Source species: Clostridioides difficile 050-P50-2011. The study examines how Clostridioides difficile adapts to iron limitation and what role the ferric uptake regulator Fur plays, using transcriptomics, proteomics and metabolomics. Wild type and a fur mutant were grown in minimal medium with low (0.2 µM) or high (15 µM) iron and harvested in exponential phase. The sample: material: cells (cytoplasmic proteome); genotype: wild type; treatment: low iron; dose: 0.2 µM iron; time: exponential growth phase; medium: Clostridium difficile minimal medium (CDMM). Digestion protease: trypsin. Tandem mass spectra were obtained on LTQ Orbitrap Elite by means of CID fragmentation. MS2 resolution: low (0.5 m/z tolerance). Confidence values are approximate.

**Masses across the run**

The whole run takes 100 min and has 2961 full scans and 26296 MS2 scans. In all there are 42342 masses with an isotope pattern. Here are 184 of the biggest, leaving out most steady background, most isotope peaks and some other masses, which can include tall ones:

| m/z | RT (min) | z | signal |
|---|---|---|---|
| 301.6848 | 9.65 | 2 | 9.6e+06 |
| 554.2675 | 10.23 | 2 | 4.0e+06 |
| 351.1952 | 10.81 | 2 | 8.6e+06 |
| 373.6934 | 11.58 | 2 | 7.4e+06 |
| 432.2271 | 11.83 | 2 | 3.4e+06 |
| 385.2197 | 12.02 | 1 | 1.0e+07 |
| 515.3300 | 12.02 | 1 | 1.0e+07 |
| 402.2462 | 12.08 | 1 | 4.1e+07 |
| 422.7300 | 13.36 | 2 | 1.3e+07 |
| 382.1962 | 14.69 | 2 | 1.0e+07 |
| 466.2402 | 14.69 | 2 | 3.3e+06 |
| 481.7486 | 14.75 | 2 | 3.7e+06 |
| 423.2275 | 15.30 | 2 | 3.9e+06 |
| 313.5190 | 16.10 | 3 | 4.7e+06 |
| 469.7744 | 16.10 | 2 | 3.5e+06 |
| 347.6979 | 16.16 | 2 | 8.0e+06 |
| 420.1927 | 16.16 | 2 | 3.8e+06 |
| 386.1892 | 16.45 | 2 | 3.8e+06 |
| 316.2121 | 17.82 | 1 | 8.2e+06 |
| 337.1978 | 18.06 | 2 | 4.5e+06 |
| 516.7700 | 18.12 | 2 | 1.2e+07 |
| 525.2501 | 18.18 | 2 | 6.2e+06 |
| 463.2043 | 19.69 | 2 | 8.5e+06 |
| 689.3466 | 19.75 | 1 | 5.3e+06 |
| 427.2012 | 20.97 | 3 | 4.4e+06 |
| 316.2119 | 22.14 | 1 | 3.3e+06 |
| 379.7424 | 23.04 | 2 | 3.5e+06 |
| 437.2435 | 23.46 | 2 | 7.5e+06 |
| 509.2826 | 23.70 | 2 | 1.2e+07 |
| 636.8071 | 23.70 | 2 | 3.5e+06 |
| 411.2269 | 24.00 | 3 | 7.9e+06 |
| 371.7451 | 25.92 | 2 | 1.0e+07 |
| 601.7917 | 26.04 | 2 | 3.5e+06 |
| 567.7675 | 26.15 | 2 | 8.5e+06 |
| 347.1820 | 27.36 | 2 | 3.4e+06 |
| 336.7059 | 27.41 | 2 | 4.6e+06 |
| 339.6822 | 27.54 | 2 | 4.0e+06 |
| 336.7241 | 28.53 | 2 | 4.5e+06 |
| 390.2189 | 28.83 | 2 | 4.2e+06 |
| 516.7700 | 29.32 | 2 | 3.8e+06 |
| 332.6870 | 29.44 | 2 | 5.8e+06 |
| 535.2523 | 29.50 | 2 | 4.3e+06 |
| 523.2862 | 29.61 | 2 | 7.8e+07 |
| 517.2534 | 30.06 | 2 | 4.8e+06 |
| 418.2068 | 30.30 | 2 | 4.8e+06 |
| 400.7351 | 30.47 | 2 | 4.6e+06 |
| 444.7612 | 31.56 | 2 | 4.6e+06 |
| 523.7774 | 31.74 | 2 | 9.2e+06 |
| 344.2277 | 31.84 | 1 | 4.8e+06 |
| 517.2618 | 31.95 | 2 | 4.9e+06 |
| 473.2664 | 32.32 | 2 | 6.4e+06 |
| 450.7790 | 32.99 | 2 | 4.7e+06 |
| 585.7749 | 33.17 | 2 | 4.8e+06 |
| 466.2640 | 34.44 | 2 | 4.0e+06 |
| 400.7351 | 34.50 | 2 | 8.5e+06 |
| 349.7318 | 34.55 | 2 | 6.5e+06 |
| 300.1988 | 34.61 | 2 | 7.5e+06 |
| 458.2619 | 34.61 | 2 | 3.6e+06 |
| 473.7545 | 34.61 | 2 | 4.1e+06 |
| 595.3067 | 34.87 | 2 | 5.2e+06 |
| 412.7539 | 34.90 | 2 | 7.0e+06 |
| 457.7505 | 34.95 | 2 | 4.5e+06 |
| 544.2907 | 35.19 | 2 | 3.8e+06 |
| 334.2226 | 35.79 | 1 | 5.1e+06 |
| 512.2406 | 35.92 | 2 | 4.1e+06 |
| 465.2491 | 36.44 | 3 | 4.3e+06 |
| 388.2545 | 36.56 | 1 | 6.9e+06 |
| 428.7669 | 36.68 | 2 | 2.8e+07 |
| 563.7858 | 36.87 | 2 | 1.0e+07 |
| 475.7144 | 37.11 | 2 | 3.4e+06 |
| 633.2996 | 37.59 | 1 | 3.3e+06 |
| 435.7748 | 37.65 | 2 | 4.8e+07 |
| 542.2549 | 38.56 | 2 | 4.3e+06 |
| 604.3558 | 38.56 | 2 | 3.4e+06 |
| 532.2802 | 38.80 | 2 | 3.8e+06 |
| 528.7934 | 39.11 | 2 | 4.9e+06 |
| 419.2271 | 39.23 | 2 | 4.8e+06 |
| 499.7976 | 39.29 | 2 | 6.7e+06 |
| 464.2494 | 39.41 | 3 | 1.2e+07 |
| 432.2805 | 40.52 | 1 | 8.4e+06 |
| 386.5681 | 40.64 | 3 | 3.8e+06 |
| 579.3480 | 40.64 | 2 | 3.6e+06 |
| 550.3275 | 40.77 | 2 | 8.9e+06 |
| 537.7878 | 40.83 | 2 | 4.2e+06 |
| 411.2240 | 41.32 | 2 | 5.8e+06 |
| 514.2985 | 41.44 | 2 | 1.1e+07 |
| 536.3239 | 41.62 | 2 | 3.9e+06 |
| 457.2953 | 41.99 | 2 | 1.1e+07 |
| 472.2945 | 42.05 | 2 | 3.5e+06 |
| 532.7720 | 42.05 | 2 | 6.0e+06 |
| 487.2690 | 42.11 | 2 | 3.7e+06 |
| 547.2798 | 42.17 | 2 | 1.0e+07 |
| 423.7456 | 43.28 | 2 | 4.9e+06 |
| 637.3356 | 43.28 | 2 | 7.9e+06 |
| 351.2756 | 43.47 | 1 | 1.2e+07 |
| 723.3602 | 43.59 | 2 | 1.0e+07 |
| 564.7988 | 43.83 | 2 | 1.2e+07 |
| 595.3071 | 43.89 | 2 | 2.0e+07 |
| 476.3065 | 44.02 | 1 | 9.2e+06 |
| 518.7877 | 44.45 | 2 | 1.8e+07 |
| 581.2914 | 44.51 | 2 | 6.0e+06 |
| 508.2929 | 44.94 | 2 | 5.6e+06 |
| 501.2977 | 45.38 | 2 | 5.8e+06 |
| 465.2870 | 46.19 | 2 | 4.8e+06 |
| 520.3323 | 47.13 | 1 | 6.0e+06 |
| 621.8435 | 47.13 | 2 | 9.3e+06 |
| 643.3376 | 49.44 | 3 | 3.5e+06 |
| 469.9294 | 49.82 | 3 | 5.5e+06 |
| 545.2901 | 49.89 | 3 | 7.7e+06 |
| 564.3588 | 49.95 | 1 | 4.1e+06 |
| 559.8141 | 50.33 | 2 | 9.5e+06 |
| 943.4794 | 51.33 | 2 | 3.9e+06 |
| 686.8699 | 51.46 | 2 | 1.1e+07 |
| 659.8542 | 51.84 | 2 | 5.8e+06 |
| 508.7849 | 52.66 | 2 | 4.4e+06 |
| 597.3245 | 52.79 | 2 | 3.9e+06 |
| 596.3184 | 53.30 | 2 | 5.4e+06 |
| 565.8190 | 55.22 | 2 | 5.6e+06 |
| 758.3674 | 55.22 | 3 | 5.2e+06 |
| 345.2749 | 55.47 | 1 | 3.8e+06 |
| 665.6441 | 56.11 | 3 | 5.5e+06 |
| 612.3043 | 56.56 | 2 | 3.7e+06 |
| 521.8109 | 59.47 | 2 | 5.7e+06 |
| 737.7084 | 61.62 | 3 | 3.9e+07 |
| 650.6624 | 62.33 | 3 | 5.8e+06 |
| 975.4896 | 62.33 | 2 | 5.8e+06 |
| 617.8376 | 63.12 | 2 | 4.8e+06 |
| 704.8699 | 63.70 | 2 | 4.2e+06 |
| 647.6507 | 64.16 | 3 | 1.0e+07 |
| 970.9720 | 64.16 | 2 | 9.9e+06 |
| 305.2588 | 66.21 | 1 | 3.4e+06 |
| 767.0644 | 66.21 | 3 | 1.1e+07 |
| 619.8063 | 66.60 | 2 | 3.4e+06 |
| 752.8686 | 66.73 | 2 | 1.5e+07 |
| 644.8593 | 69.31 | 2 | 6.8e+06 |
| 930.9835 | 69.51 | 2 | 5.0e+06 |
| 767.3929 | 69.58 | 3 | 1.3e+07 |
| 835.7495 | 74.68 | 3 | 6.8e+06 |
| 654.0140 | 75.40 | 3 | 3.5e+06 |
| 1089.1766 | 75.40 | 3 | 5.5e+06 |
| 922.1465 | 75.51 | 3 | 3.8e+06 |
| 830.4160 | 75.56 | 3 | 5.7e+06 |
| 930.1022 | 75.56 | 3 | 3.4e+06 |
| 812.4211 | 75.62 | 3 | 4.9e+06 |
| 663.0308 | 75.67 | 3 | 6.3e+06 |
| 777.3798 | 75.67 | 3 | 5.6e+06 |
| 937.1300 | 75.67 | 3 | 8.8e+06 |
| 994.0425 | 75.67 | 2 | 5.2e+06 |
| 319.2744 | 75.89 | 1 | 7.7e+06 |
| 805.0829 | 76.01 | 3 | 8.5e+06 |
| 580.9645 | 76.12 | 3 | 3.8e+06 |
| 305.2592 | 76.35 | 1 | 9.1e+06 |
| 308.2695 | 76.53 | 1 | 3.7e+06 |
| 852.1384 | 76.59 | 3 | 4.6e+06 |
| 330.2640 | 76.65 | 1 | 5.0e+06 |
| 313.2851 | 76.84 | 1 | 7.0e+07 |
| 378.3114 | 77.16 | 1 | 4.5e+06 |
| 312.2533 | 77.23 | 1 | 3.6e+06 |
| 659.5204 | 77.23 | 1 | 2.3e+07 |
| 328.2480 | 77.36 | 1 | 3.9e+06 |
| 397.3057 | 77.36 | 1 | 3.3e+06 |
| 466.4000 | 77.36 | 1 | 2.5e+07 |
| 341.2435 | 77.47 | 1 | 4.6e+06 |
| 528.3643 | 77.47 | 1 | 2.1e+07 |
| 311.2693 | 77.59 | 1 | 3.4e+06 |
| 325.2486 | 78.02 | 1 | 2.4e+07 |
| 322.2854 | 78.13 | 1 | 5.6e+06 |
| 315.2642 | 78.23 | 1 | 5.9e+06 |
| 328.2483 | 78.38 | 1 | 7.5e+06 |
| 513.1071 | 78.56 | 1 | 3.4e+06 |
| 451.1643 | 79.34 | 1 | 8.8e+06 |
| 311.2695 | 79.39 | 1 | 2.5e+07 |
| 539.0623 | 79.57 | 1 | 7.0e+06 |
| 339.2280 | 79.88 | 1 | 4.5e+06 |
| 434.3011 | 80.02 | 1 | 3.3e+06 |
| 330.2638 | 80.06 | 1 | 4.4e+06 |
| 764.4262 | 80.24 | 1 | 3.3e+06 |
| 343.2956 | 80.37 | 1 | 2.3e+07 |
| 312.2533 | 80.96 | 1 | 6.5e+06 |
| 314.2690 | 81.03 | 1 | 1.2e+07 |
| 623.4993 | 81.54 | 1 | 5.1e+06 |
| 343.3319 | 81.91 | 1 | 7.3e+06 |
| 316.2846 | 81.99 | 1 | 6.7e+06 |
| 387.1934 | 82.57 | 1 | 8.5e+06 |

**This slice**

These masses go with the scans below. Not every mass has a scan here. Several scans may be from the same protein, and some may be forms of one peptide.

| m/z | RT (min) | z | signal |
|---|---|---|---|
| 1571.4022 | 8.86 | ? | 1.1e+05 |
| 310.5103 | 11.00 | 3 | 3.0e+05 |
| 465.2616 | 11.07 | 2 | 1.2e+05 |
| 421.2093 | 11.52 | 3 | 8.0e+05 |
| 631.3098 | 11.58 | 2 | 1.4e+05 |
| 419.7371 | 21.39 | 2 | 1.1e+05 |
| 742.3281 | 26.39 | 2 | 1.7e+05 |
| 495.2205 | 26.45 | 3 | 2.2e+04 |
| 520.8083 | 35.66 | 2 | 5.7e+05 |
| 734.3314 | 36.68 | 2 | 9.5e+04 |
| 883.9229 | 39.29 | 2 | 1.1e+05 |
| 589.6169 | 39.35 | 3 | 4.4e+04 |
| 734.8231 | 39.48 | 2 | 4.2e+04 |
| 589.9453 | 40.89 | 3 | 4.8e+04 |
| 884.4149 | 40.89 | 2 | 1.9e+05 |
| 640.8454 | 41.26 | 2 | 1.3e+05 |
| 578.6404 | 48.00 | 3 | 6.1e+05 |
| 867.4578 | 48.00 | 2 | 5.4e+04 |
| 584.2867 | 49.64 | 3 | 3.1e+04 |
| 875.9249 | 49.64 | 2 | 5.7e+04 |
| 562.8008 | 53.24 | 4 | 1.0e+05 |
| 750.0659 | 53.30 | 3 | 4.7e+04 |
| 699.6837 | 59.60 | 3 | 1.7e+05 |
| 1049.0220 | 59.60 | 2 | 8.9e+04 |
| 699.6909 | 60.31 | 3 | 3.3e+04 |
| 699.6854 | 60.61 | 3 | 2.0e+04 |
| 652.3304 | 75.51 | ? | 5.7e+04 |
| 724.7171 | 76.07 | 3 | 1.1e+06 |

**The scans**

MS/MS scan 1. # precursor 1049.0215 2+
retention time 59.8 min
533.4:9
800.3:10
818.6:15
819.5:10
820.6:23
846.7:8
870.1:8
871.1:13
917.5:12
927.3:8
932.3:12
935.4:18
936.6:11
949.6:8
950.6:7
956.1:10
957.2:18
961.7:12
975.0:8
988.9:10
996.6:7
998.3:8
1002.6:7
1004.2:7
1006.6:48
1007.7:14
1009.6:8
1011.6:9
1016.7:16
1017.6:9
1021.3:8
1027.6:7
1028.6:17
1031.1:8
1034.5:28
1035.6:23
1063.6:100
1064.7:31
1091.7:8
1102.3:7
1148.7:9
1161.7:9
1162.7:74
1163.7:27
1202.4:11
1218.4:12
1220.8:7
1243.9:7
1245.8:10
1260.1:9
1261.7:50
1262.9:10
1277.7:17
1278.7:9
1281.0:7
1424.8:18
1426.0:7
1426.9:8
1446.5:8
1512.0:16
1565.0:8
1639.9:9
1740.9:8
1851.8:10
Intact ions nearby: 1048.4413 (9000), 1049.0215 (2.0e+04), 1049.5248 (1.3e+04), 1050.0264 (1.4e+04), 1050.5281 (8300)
Proposed peptide: DAGITQSYVVGGESSISEAVK
Estimated confidence: high
Runners-up: -
Protein: Hemagglutinin/adhesin cwpV (cwpV, Q188W0)
Assigned peaks: 533.4: y5+, 820.6: y8+ or y16++, 871.1: y17++, 917.5: b9-H2O+, 935.4: b9+, 936.6: b9+ isotope, 949.6: y9+, 956.1: y19++, 1006.6: y10+, 1007.7: y10+ isotope, 1016.7: b10-H2O+, 1017.6: b10-H2O+ isotope, 1034.5: b10+, 1035.6: b10+ isotope, 1063.6: y11+, 1064.7: y11+ isotope, 1091.7: b11+, 1148.7: b12+, 1162.7: y12+, 1163.7: y12+ isotope, 1243.9: y13-H2O+, 1261.7: y13+, 1262.9: y13+ isotope, 1277.7: b13+, 1278.7: b13+ isotope, 1424.8: y14+, 1426.0: y14+ isotope, 1512.0: y15+, 1639.9: y16+, 1740.9: y17+, 1851.8: b19+

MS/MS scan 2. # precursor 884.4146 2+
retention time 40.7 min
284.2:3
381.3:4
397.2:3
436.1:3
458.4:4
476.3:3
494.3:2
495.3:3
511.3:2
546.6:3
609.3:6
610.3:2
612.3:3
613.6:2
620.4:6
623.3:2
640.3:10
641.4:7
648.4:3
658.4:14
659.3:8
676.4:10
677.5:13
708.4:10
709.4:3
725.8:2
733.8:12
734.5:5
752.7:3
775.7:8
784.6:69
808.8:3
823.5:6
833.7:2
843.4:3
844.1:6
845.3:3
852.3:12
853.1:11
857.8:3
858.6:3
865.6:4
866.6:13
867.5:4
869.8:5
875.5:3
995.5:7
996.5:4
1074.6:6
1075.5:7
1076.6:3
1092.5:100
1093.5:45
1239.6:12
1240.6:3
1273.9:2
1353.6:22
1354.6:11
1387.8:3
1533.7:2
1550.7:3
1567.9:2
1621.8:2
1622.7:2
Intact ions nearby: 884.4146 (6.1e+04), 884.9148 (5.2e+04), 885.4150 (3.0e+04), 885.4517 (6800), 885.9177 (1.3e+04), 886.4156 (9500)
Proposed peptide: TVTINM[Oxidation]PN[Deamidated]GDVNNYAK
Estimated confidence: fairly high
Runners-up: -
Protein: Hemagglutinin/adhesin cwpV (cwpV, Q188W0)
Assigned peaks: 284.2: b3-H2O+, 381.3: y3+, 397.2: b4-H2O+, 495.3: y4+, 511.3: b5-H2O+, 609.3: y5+, 610.3: y5+ isotope, 620.4: y11++, 648.4: a6+, 658.4: b6-H2O+, 676.4: b6+, 677.5: y12++, 708.4: y6+, 709.4: y6+ isotope, 733.8: y13++, 784.6: y14++, 823.5: y7+, 875.5: parent-H2O++, 995.5: y9+, 996.5: y9+ isotope, 1074.6: y10-H2O+, 1075.5: y10-NH3+, 1076.6: y10-NH3+ isotope, 1092.5: y10+, 1093.5: y10+ isotope, 1239.6: y11+, 1240.6: y11+ isotope, 1353.6: y12+, 1354.6: y12+ isotope, 1533.7: b14-NH3+, 1621.8: b15+, 1622.7: b15+ isotope

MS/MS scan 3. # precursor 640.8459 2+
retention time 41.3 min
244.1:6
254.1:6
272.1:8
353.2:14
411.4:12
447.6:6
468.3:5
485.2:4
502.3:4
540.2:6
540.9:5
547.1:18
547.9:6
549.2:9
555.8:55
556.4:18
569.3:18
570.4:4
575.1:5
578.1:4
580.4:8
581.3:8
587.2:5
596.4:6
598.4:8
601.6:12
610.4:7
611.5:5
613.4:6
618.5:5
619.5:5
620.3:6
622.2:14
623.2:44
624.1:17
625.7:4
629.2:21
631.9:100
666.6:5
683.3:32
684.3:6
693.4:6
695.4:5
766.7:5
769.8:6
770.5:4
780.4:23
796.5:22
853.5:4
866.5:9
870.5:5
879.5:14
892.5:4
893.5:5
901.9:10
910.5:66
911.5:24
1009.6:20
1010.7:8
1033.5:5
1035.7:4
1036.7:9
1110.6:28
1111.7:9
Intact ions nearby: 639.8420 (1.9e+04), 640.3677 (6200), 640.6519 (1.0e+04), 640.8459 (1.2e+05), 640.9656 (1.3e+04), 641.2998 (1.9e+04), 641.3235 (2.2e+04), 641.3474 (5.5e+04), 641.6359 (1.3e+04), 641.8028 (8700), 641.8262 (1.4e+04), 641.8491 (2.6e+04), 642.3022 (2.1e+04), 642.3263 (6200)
Proposed peptide: AVTVNLNGTYTK
Estimated confidence: high
Runners-up: -
Protein: Hemagglutinin/adhesin cwpV (cwpV, Q188W0)
Assigned peaks: 244.1: a3+, 254.1: b3-H2O+, 272.1: b3+, 353.2: b4-H2O+, 411.4: y3+, 468.3: b5-NH3+, 485.2: b5+, 555.8: y10++, 569.3: y5+, 580.4: b6-H2O+, 581.3: b6-NH3+, 598.4: b6+, 631.9: parent-H2O++, 683.3: y6+, 684.3: y6+ isotope, 695.4: b7-NH3+, 796.5: y7+, 853.5: b9-NH3+, 870.5: b9+, 892.5: y8-H2O+, 893.5: y8-NH3+, 910.5: y8+, 911.5: y8+ isotope, 1009.6: y9+, 1010.7: y9+ isotope, 1033.5: b10+, 1110.6: y10+, 1111.7: y10+ isotope

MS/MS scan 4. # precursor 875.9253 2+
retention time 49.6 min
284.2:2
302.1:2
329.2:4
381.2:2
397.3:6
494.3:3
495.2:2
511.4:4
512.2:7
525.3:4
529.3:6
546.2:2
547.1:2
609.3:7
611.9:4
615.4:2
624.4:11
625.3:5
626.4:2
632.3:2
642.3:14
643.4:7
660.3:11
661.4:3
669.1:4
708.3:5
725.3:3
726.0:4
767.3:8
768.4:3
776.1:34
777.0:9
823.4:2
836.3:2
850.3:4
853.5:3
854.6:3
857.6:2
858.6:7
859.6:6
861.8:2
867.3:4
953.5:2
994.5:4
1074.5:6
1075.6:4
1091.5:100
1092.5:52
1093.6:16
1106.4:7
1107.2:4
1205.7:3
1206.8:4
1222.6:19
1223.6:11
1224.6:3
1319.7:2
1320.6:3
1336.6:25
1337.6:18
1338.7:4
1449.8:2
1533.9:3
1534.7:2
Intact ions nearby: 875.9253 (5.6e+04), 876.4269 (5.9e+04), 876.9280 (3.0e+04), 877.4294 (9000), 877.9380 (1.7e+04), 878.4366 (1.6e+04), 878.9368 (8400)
Against scan 2, the neutral mass is about 16.98 Da lighter. The peaks in common include that scan's y3+, y4+, y5+, y6+ and y7+. Moved by the same mass, divided by the ion's charge: scan 2's y11+ to 1222.6, y11++ to 611.9, y12+ to 1336.6, y14++ to 776.1.
Proposed peptide: TVTINMPNGDVNNYAK
Estimated confidence: high
Runners-up: -
Protein: Hemagglutinin/adhesin cwpV (cwpV, Q188W0)
Assigned peaks: 284.2: b3-H2O+, 302.1: b3+, 381.2: y3+, 397.3: b4-H2O+, 495.2: y4+, 511.4: b5-H2O+, 512.2: b5-NH3+, 529.3: b5+, 609.3: y5+, 611.9: y11++, 632.3: a6+, 642.3: b6-H2O+, 660.3: b6+, 661.4: b6+ isotope, 708.3: y6+, 776.1: y14++, 823.4: y7+, 853.5: b8-H2O+, 994.5: y9+, 1074.5: y10-NH3+, 1075.6: y10-NH3+ isotope, 1091.5: y10+, 1092.5: y10+ isotope, 1222.6: y11+, 1223.6: y11+ isotope, 1319.7: y12-NH3+, 1336.6: y12+, 1337.6: y12+ isotope, 1449.8: y13+

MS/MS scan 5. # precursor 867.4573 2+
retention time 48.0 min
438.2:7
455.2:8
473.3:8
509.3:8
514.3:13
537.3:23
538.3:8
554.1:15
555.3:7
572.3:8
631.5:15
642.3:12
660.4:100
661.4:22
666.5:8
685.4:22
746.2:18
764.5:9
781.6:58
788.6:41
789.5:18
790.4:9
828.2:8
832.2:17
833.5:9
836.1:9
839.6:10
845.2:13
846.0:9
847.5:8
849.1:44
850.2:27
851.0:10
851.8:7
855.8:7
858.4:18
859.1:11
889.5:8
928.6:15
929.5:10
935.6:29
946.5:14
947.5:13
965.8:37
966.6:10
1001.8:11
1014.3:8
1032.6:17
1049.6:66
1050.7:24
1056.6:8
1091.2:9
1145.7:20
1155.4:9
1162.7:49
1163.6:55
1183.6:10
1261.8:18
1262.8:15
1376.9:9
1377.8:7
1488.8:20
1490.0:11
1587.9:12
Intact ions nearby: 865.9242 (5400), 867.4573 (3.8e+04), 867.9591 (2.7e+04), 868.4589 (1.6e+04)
Proposed peptide: ATANDVINFKPTSEVK
Estimated confidence: high
Runners-up: -
Protein: Hemagglutinin/adhesin cwpV (cwpV, Q188W0)
Assigned peaks: 455.2: b5-H2O+, 473.3: b5+, 572.3: b6+, 631.5: y11++, 642.3: y6-H2O+, 660.4: y6+, 661.4: y6+ isotope, 685.4: b7+, 746.2: y13++, 781.6: y14++, 788.6: y7+, 789.5: y7+ isotope, 832.2: y15++, 858.4: parent-H2O++, 928.6: b9-H2O+, 935.6: y8+, 946.5: b9+, 1032.6: y9-NH3+, 1049.6: y9+, 1050.7: y9+ isotope, 1056.6: b10-H2O+, 1162.7: y10+, 1261.8: y11+, 1262.8: y11+ isotope, 1376.9: y12+, 1377.8: y12+ isotope, 1488.8: b14+, 1490.0: b14+ isotope, 1587.9: b15+

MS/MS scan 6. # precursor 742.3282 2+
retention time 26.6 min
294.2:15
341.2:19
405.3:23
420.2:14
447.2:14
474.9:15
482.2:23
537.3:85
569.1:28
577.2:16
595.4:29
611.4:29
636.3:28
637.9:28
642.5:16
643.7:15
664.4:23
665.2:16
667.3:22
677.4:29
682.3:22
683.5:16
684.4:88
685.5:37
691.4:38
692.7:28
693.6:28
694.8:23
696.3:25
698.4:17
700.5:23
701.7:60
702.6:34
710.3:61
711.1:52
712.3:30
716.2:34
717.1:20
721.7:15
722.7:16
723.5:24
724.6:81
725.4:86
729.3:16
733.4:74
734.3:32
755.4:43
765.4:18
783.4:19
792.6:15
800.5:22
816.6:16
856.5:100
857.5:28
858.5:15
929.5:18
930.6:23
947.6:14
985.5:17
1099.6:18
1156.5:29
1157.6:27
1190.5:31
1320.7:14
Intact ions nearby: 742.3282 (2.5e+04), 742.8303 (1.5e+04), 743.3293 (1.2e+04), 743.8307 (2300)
Proposed peptide: VGGNGNETAFNEM[Oxidation]K
Estimated confidence: high
Runners-up: -
Protein: Hemagglutinin/adhesin cwpV (cwpV, Q188W0)
Assigned peaks: 294.2: y2+, 482.2: b6-NH3+, 537.3: y4+, 664.4: y12++, 667.3: y5-NH3+, 684.4: y5+, 685.5: y5+ isotope, 729.3: b8+, 733.4: parent-H2O++, 755.4: y6+, 783.4: b9-NH3+, 800.5: b9+, 856.5: y7+, 857.5: y7+ isotope, 929.5: b10-H2O+, 985.5: y8+, 1099.6: y9+, 1156.5: y10+, 1190.5: b12+

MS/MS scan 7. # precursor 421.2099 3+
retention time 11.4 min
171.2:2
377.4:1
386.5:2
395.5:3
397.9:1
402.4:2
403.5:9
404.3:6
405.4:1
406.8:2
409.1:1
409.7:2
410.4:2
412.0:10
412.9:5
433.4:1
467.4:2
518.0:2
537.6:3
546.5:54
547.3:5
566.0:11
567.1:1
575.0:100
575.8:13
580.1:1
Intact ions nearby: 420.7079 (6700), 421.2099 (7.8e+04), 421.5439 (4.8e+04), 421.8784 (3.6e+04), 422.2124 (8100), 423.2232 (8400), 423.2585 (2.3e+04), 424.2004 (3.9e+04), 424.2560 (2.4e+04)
Proposed peptide: LGGTDRNDTNAK
Estimated confidence: high
Runners-up: -
Protein: Hemagglutinin/adhesin cwpV (cwpV, Q188W0)
Assigned peaks: 171.2: b2+, 409.7: y7++, 467.4: y8++, 518.0: y9++, 546.5: y10++, 566.0: y11-H2O++, 575.0: y11++

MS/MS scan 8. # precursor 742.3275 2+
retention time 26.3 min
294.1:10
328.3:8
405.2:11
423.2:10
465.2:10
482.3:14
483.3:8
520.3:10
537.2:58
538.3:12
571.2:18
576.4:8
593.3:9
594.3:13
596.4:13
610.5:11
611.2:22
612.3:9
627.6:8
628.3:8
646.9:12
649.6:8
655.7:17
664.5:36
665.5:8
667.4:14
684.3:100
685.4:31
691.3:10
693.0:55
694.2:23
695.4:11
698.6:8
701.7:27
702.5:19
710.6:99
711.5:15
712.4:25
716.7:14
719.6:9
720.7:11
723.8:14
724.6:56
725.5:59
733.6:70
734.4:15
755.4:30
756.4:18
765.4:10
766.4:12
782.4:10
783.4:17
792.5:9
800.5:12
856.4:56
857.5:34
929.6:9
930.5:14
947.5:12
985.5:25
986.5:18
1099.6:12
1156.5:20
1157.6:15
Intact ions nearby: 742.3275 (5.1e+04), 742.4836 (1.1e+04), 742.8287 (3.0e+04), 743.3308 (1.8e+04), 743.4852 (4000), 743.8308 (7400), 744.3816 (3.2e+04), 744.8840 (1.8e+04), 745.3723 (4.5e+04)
Same precursor as scan 6 and at about the same time. Recurring here: that scan's y4+, y5+, y6+, y7+, y8+, y9+, y10+ and y12++.
Proposed peptide: VGGNGNETAFNEM[Oxidation]K
Estimated confidence: high
Runners-up: -
Protein: Hemagglutinin/adhesin cwpV (cwpV, Q188W0)
Assigned peaks: 294.1: y2+, 328.3: b4+, 405.2: y3-H2O+, 423.2: y3+, 537.2: y4+, 538.3: y4+ isotope, 611.2: b7-NH3+, 612.3: b7-NH3+ isotope, 627.6: y11-NH3++, 628.3: b7+, 664.5: y12++, 684.3: y5+, 685.4: y5+ isotope, 693.0: y13++, 733.6: parent-H2O++, 755.4: y6+, 756.4: y6+ isotope, 782.4: b9-H2O+, 783.4: b9-NH3+, 800.5: b9+, 856.4: y7+, 857.5: y7+ isotope, 930.5: b10-NH3+, 947.5: b10+, 985.5: y8+, 986.5: y8+ isotope, 1099.6: y9+, 1156.5: y10+, 1157.6: y10+ isotope

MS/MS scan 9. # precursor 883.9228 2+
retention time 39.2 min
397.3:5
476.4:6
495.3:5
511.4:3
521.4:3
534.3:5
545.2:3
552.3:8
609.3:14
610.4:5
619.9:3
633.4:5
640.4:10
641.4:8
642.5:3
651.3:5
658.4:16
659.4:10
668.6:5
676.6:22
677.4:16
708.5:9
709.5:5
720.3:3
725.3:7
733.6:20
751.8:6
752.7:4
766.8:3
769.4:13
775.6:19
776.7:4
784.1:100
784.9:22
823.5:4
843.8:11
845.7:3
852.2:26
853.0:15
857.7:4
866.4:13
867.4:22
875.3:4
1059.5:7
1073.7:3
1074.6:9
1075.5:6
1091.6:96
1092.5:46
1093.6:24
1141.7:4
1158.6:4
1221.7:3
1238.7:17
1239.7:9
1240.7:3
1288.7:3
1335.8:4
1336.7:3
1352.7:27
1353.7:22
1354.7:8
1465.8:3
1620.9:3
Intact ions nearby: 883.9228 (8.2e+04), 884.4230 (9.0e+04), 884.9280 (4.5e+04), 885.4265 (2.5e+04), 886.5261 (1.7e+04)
Compared with scan 2, the neutral mass is about 0.98 Da lighter. The peaks in common include scan 2's b6+, y4+, y5+, y6+, y7+, y13++ and y14++.
Proposed peptide: TVTINM[Oxidation]PNGDVNNYAK
Estimated confidence: high
Runners-up: -
Protein: Hemagglutinin/adhesin cwpV (cwpV, Q188W0)
Assigned peaks: 397.3: b4-H2O+, 495.3: y4+, 511.4: b5-H2O+, 609.3: y5+, 610.4: y5+ isotope, 619.9: y11++, 658.4: b6-H2O+, 676.6: b6+, 708.5: y6+, 709.5: y6+ isotope, 733.6: y13++, 784.1: y14++, 823.5: y7+, 1059.5: b10+, 1073.7: y10-H2O+, 1074.6: y10-NH3+, 1075.5: y10-NH3+ isotope, 1091.6: y10+, 1092.5: y10+ isotope, 1141.7: b11-NH3+, 1158.6: b11+, 1221.7: y11-NH3+, 1238.7: y11+, 1239.7: y11+ isotope, 1335.8: y12-NH3+, 1336.7: y12-NH3+ isotope, 1352.7: y12+, 1353.7: y12+ isotope, 1465.8: y13+, 1620.9: b15+

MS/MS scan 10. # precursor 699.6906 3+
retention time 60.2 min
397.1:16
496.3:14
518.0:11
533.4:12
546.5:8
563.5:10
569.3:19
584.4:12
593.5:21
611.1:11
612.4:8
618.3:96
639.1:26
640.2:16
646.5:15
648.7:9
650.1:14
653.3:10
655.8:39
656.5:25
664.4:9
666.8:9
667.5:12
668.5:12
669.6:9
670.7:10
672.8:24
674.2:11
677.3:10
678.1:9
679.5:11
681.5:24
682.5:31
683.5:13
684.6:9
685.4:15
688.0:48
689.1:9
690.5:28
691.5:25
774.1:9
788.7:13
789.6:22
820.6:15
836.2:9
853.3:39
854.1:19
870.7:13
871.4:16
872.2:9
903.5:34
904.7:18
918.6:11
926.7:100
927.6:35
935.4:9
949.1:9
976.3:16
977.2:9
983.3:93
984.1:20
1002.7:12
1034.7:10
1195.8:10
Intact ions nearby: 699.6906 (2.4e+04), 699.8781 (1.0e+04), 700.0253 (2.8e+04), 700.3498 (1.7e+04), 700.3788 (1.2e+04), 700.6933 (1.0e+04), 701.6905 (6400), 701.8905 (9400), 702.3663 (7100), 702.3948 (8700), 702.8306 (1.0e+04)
Proposed peptide: DAGITQSYVVGGESSISEAVK
Estimated confidence: medium
Runners-up: -
Protein: Hemagglutinin/adhesin cwpV (cwpV, Q188W0), if the peptide is right
Assigned peaks: 518.0: b10++, 533.4: y5+, 546.5: b11++, 646.5: y6+, 820.6: y16++ or y8+, 836.2: b8+, 926.7: b19++, 935.4: b9+, 976.3: b20++

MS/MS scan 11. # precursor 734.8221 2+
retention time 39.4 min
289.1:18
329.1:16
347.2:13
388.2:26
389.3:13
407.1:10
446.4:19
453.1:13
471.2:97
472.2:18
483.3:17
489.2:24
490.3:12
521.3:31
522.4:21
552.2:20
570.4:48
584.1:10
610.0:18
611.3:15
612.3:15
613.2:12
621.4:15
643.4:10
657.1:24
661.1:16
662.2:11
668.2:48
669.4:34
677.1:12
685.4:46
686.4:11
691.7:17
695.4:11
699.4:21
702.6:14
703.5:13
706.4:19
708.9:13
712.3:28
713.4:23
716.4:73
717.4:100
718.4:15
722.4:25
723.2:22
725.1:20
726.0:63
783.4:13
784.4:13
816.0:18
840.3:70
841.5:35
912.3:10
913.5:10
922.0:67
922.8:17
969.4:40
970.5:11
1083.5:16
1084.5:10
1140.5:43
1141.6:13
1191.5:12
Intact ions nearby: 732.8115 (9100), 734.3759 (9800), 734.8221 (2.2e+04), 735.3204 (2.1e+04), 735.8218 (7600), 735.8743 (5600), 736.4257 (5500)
Proposed peptide: VGGN[Deamidated]GNETAFNEMK
Estimated confidence: fairly high
Runners-up: -
Protein: Hemagglutinin/adhesin cwpV (cwpV, Q188W0)
Assigned peaks: 329.1: b4+, 407.1: y3+, 521.3: y4+, 611.3: b7-H2O+, 668.2: y5+, 685.4: y13++, 712.3: b8-H2O+, 726.0: parent-H2O++, 783.4: b9-H2O+, 840.3: y7+, 841.5: y7+ isotope, 969.4: y8+, 970.5: y8+ isotope, 1083.5: y9+, 1084.5: y9+ isotope, 1140.5: y10+, 1141.6: y10+ isotope, 1191.5: b12+

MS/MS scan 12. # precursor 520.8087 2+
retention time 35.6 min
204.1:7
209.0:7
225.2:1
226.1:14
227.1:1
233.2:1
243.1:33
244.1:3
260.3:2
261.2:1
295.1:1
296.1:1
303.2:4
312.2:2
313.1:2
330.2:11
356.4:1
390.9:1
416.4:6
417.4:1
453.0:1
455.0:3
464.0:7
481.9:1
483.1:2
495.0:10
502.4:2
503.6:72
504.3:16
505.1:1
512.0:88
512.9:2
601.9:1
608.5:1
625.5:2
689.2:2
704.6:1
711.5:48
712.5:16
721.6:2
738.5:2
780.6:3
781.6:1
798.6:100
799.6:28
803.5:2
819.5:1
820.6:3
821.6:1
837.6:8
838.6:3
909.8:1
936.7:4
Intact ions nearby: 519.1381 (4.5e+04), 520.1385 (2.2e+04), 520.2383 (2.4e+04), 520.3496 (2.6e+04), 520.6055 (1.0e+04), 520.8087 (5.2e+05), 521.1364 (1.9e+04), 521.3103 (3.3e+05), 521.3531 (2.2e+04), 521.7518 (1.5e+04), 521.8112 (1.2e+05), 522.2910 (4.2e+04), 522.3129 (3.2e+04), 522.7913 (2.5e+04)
Proposed peptide: NQSPVVLVGK
Estimated confidence: high
Runners-up: -
Protein: Hemagglutinin/adhesin cwpV (cwpV, Q188W0)
Assigned peaks: 204.1: y2+, 226.1: b2-NH3+, 243.1: b2+, 303.2: y3+, 312.2: b3-H2O+, 313.1: b3-NH3+, 330.2: b3+, 416.4: y4+, 417.4: y4+ isotope, 455.0: y9-H2O++, 464.0: y9++, 512.0: parent-H2O++, 711.5: y7+, 712.5: y7+ isotope, 780.6: y8-H2O+, 781.6: y8-H2O+ isotope, 798.6: y8+, 799.6: y8+ isotope, 820.6: b8-NH3+, 821.6: b8-NH3+ isotope, 837.6: b8+, 838.6: b8+ isotope

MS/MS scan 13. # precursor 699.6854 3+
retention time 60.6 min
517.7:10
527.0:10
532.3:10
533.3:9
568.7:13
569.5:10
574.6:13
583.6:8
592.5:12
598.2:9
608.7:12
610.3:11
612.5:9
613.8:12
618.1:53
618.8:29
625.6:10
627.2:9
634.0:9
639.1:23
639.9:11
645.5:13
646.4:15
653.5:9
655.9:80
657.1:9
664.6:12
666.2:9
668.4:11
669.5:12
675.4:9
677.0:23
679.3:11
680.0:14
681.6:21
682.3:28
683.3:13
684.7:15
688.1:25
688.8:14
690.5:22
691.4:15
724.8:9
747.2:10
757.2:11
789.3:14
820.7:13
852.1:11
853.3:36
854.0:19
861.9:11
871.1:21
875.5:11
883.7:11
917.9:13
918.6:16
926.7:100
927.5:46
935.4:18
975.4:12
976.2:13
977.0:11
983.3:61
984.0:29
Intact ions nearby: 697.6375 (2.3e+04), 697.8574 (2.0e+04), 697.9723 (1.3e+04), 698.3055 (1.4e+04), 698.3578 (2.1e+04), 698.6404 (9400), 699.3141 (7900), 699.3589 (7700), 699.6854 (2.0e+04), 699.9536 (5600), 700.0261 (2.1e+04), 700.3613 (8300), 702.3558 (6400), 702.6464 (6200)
Proposed peptide: DAGITQSYVVGGESSISEAVK
Estimated confidence: fairly high
Runners-up: -
Protein: Hemagglutinin/adhesin cwpV (cwpV, Q188W0)
Assigned peaks: 517.7: b10++, 532.3: y11++, 646.4: y6+, 871.1: y17++, 926.7: b19++, 935.4: b9+, 976.2: b20++

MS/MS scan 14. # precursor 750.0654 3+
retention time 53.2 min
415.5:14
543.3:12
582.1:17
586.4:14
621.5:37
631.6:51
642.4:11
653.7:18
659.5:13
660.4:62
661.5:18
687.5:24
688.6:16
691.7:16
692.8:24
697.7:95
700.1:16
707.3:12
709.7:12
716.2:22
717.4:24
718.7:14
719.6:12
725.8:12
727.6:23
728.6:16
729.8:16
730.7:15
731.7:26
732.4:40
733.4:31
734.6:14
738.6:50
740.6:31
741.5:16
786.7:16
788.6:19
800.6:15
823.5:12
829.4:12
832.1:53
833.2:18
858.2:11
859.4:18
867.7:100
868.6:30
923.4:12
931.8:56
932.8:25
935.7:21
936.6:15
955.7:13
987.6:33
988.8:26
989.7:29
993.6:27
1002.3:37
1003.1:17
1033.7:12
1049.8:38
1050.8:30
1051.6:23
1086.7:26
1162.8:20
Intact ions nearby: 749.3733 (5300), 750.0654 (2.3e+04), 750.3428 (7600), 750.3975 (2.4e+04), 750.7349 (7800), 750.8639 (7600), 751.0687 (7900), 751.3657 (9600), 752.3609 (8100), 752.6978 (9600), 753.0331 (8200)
Relative to scan 5, the neutral mass is about 514.27 Da heavier. The peaks in common include that scan's y6+, y7+, y8+, y9+, y10+, y11++ and y15++. Shifted by that mass: scan 5's b5+ to 987.6 (b10+ here), b6+ to 1086.7 (b11+ here).
Proposed peptide: SAIDKATANDVINFKPTSEVK
Estimated confidence: high
Runners-up: -
Protein: Hemagglutinin/adhesin cwpV (cwpV, Q188W0)
Assigned peaks: 582.1: y10++, 586.4: b6+, 621.5: y17+++, 631.6: y11++, 642.4: y6-H2O+, 660.4: y6+, 661.5: y6+ isotope, 687.5: b7+, 697.7: y19+++, 740.6: b8-H2O+, 741.5: b8-H2O+ isotope, 788.6: y7+, 832.1: y15++, 867.7: y16++, 931.8: y17++, 935.7: y8+, 936.6: y8+ isotope, 987.6: b10+, 988.8: b10+ isotope, 1002.3: b19++, 1049.8: y9+, 1050.8: y9+ isotope, 1086.7: b11+, 1162.8: y10+

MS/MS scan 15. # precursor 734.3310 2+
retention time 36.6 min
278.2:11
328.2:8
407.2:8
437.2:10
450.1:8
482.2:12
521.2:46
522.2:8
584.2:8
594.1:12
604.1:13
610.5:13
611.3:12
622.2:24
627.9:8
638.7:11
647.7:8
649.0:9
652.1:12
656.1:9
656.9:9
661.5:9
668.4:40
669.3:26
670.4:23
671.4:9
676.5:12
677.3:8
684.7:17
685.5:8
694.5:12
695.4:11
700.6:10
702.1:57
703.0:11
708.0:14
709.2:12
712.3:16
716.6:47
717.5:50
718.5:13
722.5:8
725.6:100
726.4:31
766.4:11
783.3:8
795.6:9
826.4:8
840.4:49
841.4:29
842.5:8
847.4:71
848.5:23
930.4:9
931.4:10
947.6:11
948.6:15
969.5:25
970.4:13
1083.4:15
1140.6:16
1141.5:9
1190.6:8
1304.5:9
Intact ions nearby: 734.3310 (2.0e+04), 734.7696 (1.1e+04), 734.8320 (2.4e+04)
Relative to scan 11, this peptide measures about 0.98 Da lighter. Shared peaks include scan 11's y3+, y4+, y5+, y7+, y8+, y9+ and y10+.
Proposed peptide: VGGNGNETAFNEMK
Estimated confidence: high
Runners-up: -
Protein: Hemagglutinin/adhesin cwpV (cwpV, Q188W0)
Assigned peaks: 278.2: y2+, 328.2: b4+, 407.2: y3+, 482.2: b6-NH3+, 521.2: y4+, 522.2: y4+ isotope, 627.9: y11++, 668.4: y5+, 684.7: y13++, 712.3: b8-NH3+, 722.5: y6-NH3+, 725.6: parent-H2O++, 783.3: b9-NH3+, 840.4: y7+, 841.4: y7+ isotope, 930.4: b10-NH3+, 947.6: b10+, 969.5: y8+, 970.4: y8+ isotope, 1083.4: y9+, 1140.6: y10+, 1141.5: y10+ isotope, 1190.6: b12+, 1304.5: b13-NH3+

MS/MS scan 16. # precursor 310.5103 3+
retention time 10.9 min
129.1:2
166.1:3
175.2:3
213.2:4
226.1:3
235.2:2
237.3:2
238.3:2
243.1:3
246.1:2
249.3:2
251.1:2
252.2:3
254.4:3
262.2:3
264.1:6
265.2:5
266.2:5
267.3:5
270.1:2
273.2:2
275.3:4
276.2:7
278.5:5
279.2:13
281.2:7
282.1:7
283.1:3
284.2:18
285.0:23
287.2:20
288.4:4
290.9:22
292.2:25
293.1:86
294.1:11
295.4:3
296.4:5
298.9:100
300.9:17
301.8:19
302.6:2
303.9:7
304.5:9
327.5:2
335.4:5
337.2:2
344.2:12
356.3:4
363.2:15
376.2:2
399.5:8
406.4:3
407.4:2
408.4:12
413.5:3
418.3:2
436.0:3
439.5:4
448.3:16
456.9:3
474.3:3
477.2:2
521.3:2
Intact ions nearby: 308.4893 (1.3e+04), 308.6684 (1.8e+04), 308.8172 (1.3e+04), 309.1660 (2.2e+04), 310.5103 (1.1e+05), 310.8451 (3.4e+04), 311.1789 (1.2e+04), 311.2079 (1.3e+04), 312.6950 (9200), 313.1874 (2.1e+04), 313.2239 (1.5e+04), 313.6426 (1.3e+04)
Proposed peptide: NKLPNSTR
Estimated confidence: high
Runners-up: -
Protein: Hemagglutinin/adhesin cwpV (cwpV, Q188W0)
Assigned peaks: 175.2: y1+, 243.1: b2+, 276.2: y2+, 284.2: b5++, 304.5: parent-H2O+++, 344.2: y6++, 356.3: b3+, 363.2: y3+, 408.4: y7++, 477.2: y4+

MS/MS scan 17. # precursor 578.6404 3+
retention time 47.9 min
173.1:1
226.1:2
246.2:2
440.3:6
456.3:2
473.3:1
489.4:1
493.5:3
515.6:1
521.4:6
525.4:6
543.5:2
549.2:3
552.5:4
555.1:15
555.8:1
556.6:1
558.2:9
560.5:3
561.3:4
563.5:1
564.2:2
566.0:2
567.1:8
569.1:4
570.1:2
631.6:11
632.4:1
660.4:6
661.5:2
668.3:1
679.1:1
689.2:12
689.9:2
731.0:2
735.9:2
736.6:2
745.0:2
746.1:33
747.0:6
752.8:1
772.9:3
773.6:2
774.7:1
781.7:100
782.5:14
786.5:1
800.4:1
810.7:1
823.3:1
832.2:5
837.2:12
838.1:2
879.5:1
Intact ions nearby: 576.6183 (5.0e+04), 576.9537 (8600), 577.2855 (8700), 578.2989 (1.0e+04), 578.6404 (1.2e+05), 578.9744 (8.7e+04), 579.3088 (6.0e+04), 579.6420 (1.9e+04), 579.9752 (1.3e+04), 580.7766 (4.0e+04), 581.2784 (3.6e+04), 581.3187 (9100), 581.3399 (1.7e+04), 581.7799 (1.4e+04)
Same neutral mass as scan 5, at another charge and at about the same time. Recurring here: that scan's y6+, y11++, y13++, y14++ and y15++.
Proposed peptide: ATANDVINFKPTSEVK
Estimated confidence: high
Runners-up: -
Protein: Hemagglutinin/adhesin cwpV (cwpV, Q188W0)
Assigned peaks: 246.2: y2+, 521.4: y14+++, 525.4: y9++, 555.1: y15+++ or b6-NH3+, 631.6: y11++, 660.4: y6+, 661.5: y6+ isotope, 689.2: y12++, 745.0: b14++, 746.1: y13++, 781.7: y14++, 832.2: y15++

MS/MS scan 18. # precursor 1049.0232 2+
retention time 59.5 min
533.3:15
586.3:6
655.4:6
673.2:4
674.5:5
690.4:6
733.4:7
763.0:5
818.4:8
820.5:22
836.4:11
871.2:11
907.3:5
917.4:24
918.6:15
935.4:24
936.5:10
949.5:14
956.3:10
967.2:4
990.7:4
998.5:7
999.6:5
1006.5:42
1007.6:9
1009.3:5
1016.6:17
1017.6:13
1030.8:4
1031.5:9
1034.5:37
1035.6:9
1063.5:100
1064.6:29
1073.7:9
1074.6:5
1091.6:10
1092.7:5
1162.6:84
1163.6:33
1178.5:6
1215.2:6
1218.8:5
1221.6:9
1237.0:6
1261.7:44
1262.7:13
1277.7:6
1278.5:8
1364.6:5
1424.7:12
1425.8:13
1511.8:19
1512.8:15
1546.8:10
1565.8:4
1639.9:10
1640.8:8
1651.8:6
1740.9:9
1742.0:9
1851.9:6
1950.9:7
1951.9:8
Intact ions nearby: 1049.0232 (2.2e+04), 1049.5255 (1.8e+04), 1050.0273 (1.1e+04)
The same precursor as scan 1 and at about the same time. Recurring here: that scan's y12+, y13+, y14+, y15+, y16+, y17+, y17++ and y19++.
Proposed peptide: DAGITQSYVVGGESSISEAVK
Estimated confidence: high
Runners-up: -
Protein: Hemagglutinin/adhesin cwpV (cwpV, Q188W0)
Assigned peaks: 533.3: y5+, 586.3: b6+, 655.4: b7-H2O+, 673.2: b7+, 733.4: y7+, 818.4: b8-H2O+, 820.5: y8+ or y16++, 836.4: b8+, 871.2: y17++, 907.3: a9+, 917.4: b9-H2O+, 918.6: b9-H2O+ isotope, 935.4: b9+, 936.5: b9+ isotope, 949.5: y9+, 956.3: y19++, 1006.5: y10+, 1007.6: y10+ isotope, 1016.6: b10-H2O+, 1017.6: b10-H2O+ isotope, 1034.5: b10+, 1035.6: b10+ isotope, 1063.5: y11+, 1064.6: y11+ isotope, 1073.7: b11-H2O+, 1091.6: b11+, 1092.7: b11+ isotope, 1162.6: y12+, 1163.6: y12+ isotope, 1261.7: y13+, 1262.7: y13+ isotope, 1277.7: b13+, 1364.6: b14+, 1424.7: y14+, 1425.8: y14+ isotope, 1511.8: y15+, 1512.8: y15+ isotope, 1546.8: b16-H2O+, 1639.9: y16+, 1640.8: y16+ isotope, 1651.8: b17+, 1740.9: y17+, 1742.0: y17+ isotope, 1851.9: b19+, 1950.9: b20+, 1951.9: b20+ isotope

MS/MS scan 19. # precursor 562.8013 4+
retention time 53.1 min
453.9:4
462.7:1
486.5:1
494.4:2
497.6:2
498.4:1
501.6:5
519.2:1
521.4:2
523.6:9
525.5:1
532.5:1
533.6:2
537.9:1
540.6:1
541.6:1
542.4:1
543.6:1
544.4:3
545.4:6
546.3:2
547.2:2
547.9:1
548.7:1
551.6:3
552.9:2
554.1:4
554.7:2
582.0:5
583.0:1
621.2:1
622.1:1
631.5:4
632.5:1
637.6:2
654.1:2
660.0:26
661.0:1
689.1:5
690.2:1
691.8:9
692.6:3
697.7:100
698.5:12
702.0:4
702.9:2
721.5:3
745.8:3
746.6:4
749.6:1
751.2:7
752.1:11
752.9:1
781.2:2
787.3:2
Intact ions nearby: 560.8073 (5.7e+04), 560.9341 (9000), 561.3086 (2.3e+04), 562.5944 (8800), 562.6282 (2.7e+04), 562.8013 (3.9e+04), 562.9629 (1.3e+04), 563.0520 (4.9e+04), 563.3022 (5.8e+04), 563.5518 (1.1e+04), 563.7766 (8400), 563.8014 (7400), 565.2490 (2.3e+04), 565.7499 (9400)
The same neutral mass as scan 14, at another charge and at about the same time. Recurring here: scan 14's y10++, y11++ and y19+++.
Proposed peptide: SAIDKATANDVINFKPTSEVK
Estimated confidence: high
Runners-up: -
Protein: Hemagglutinin/adhesin cwpV (cwpV, Q188W0)
Assigned peaks: 494.4: b10++, 582.0: y10++, 631.5: y11++, 660.0: y18+++, 689.1: y12++, 697.7: y19+++

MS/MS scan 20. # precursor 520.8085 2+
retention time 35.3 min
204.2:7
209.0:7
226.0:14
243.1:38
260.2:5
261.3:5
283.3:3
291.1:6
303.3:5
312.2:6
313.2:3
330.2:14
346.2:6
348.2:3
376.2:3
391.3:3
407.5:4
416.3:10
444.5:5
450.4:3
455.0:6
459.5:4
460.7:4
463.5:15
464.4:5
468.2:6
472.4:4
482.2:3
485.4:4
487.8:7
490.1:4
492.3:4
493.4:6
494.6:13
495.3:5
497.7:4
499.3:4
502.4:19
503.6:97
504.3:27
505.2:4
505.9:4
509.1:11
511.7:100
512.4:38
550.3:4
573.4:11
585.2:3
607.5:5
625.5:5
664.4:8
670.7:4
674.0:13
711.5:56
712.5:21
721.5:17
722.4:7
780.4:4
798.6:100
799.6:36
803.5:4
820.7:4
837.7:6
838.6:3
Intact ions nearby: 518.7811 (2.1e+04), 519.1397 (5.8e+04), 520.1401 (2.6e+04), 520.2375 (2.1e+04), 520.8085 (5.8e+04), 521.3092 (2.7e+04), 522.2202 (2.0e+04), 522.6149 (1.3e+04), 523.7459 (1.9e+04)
The same precursor as scan 12 and at about the same time. Recurring here: that scan's b2+, b3+, b8+, y2+, y3+, y4+, y7+ and y8+.
Proposed peptide: NQSPVVLVGK
Estimated confidence: high
Runners-up: -
Protein: Hemagglutinin/adhesin cwpV (cwpV, Q188W0)
Assigned peaks: 204.2: y2+, 226.0: b2-NH3+, 243.1: b2+, 303.3: y3+, 312.2: b3-H2O+, 330.2: b3+, 416.3: y4+, 511.7: parent-H2O++, 625.5: b6+, 711.5: y7+, 712.5: y7+ isotope, 721.5: b7-NH3+, 722.4: b7-NH3+ isotope, 798.6: y8+, 799.6: y8+ isotope, 837.7: b8+, 838.6: b8+ isotope

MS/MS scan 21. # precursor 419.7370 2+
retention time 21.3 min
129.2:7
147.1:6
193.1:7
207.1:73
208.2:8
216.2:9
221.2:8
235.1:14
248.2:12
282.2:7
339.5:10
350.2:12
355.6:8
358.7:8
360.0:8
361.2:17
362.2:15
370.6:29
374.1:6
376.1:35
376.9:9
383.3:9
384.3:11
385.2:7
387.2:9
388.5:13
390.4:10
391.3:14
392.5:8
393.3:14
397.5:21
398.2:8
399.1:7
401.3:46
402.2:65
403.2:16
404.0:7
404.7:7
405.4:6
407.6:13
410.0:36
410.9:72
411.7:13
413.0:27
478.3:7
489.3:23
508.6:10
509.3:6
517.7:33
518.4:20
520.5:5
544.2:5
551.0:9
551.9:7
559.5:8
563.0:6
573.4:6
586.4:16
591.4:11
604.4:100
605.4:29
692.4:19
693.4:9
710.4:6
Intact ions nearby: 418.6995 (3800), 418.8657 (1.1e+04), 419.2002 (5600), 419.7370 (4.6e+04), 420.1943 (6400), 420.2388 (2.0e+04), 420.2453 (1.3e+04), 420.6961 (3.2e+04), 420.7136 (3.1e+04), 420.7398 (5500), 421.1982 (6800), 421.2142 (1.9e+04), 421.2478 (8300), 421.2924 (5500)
Proposed peptide: SFDKITK
Estimated confidence: high
Runners-up: -
Protein: Hemagglutinin/adhesin cwpV (cwpV, Q188W0)
Assigned peaks: 129.2: y1-H2O+, 147.1: y1+, 207.1: a2+, 235.1: b2+, 248.2: y2+, 350.2: b3+, 361.2: y3+, 376.1: y6++, 410.9: parent-H2O++, 478.3: b4+, 489.3: y4+, 573.4: b5-H2O+, 586.4: y5-H2O+, 591.4: b5+, 604.4: y5+, 605.4: y5+ isotope, 692.4: b6+, 693.4: b6+ isotope

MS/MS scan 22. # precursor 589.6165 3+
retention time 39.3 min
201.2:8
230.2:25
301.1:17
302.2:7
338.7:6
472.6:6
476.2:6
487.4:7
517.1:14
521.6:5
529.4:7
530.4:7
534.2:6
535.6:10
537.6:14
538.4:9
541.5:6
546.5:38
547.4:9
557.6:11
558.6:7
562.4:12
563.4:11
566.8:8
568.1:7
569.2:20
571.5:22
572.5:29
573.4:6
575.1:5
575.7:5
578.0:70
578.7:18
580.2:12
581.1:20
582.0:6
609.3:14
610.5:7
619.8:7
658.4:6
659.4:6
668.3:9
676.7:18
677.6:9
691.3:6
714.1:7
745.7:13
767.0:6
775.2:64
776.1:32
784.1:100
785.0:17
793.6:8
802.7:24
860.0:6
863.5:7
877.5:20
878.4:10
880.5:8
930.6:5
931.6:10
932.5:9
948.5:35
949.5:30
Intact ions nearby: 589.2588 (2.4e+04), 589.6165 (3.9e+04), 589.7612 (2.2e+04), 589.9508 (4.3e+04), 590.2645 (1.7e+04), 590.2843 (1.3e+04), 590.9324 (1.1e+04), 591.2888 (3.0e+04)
Same neutral mass as scan 9, at another charge and at about the same time. Recurring here: that scan's y5+, y11++ and y14++.
Proposed peptide: TVTINM[Oxidation]PNGDVNNYAK
Estimated confidence: fairly high
Runners-up: -
Protein: Hemagglutinin/adhesin cwpV (cwpV, Q188W0)
Assigned peaks: 529.4: b5+, 546.5: y10++, 580.2: b11++, 609.3: y5+, 610.5: y5+ isotope, 619.8: y11++, 659.4: b6-NH3+, 676.7: y12++, 775.2: b14++, 784.1: y14++, 880.5: y8+

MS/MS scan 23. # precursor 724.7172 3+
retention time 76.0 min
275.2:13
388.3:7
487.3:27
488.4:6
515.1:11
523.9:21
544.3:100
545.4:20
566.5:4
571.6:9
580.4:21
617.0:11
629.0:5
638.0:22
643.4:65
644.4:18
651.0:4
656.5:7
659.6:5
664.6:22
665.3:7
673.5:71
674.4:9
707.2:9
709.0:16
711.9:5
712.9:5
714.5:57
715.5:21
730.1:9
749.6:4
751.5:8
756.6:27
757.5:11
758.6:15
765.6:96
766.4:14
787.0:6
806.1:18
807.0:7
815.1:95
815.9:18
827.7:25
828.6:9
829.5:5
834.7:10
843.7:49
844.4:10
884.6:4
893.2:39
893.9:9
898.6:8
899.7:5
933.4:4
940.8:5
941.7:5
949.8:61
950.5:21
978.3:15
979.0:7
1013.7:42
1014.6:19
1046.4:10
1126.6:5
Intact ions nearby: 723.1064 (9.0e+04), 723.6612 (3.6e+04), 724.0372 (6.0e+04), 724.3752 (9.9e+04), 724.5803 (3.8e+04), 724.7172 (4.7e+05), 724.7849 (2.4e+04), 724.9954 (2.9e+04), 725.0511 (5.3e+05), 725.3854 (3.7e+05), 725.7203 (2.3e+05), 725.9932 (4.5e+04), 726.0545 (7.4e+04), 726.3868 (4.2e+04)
Proposed peptide: DGM[Oxidation]NKQDQLIDALAVGVLGAK
Estimated confidence: high
Runners-up: -
Protein: Hemagglutinin/adhesin cwpV (cwpV, Q188W0)
Assigned peaks: 275.2: y3+, 388.3: y4+, 487.3: y5+, 488.4: y5+ isotope, 523.9: b9++, 544.3: y6+, 545.4: y6+ isotope, 580.4: b10++ or y17+++, 638.0: b11++, 643.4: y7+, 644.4: y7+ isotope, 673.5: b12++, 714.5: y8+, 715.5: y8+ isotope, 730.1: b13++, 765.6: b14++, 806.1: y16++ or b15-H2O++, 815.1: b15++, 827.7: y9+, 828.6: y9+ isotope, 834.7: b16-H2O++, 843.7: b16++, 893.2: b17++, 898.6: y10+, 899.7: y10+ isotope, 933.4: b8+, 949.8: b18++, 978.3: b19++, 1013.7: b20++ or y11+, 1046.4: b9+, 1126.6: y12+

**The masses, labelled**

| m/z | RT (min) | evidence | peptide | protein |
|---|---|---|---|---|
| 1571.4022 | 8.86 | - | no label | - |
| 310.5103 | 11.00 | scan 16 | NKLPNSTR | cwpV |
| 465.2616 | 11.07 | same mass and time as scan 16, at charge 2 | NKLPNSTR | cwpV |
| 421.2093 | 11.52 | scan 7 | LGGTDRNDTNAK | cwpV |
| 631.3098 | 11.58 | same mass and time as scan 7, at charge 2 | LGGTDRNDTNAK | cwpV |
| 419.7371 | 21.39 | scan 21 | SFDKITK | cwpV |
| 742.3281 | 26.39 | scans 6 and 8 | VGGNGNETAFNEM[Oxidation]K | cwpV |
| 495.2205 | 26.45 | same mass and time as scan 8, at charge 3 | VGGNGNETAFNEM[Oxidation]K | cwpV |
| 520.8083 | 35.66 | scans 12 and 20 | NQSPVVLVGK | cwpV |
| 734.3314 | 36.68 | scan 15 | VGGNGNETAFNEMK | cwpV |
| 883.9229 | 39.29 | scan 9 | TVTINM[Oxidation]PNGDVNNYAK | cwpV |
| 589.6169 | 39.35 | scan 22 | TVTINM[Oxidation]PNGDVNNYAK | cwpV |
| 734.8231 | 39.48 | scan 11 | VGGN[Deamidated]GNETAFNEMK | cwpV |
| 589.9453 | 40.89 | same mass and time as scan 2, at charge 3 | TVTINM[Oxidation]PN[Deamidated]GDVNNYAK | cwpV |
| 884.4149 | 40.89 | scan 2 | TVTINM[Oxidation]PN[Deamidated]GDVNNYAK | cwpV |
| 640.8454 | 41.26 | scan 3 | AVTVNLNGTYTK | cwpV |
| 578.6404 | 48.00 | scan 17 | ATANDVINFKPTSEVK | cwpV |
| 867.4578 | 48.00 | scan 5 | ATANDVINFKPTSEVK | cwpV |
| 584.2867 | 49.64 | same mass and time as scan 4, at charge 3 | TVTINMPNGDVNNYAK | cwpV |
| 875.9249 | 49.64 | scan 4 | TVTINMPNGDVNNYAK | cwpV |
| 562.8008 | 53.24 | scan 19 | SAIDKATANDVINFKPTSEVK | cwpV |
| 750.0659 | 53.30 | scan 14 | SAIDKATANDVINFKPTSEVK | cwpV |
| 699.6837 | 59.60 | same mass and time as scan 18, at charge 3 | DAGITQSYVVGGESSISEAVK | cwpV |
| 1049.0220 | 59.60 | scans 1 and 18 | DAGITQSYVVGGESSISEAVK | cwpV |
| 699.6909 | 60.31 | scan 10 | DAGITQSYVVGGESSISEAVK (uncertain) | cwpV, if the peptide is right |
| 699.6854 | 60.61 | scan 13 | DAGITQSYVVGGESSISEAVK | cwpV |
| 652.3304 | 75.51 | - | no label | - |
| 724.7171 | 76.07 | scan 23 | DGM[Oxidation]NKQDQLIDALAVGVLGAK | cwpV |

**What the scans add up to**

- Scans 1, 2, 3, 4, 5, 6, 7, 8, 9, 11, 12, 13, 14, 15, 16, 17, 18, 19, 20, 21, 22 and 23: 11 peptides of Hemagglutinin/adhesin cwpV (cwpV, Q188W0). These scans cover residues 202-242, 261-291, 305-325, 343-363 and 373-400 of its 1622 residues. Scan 10 may belong here too.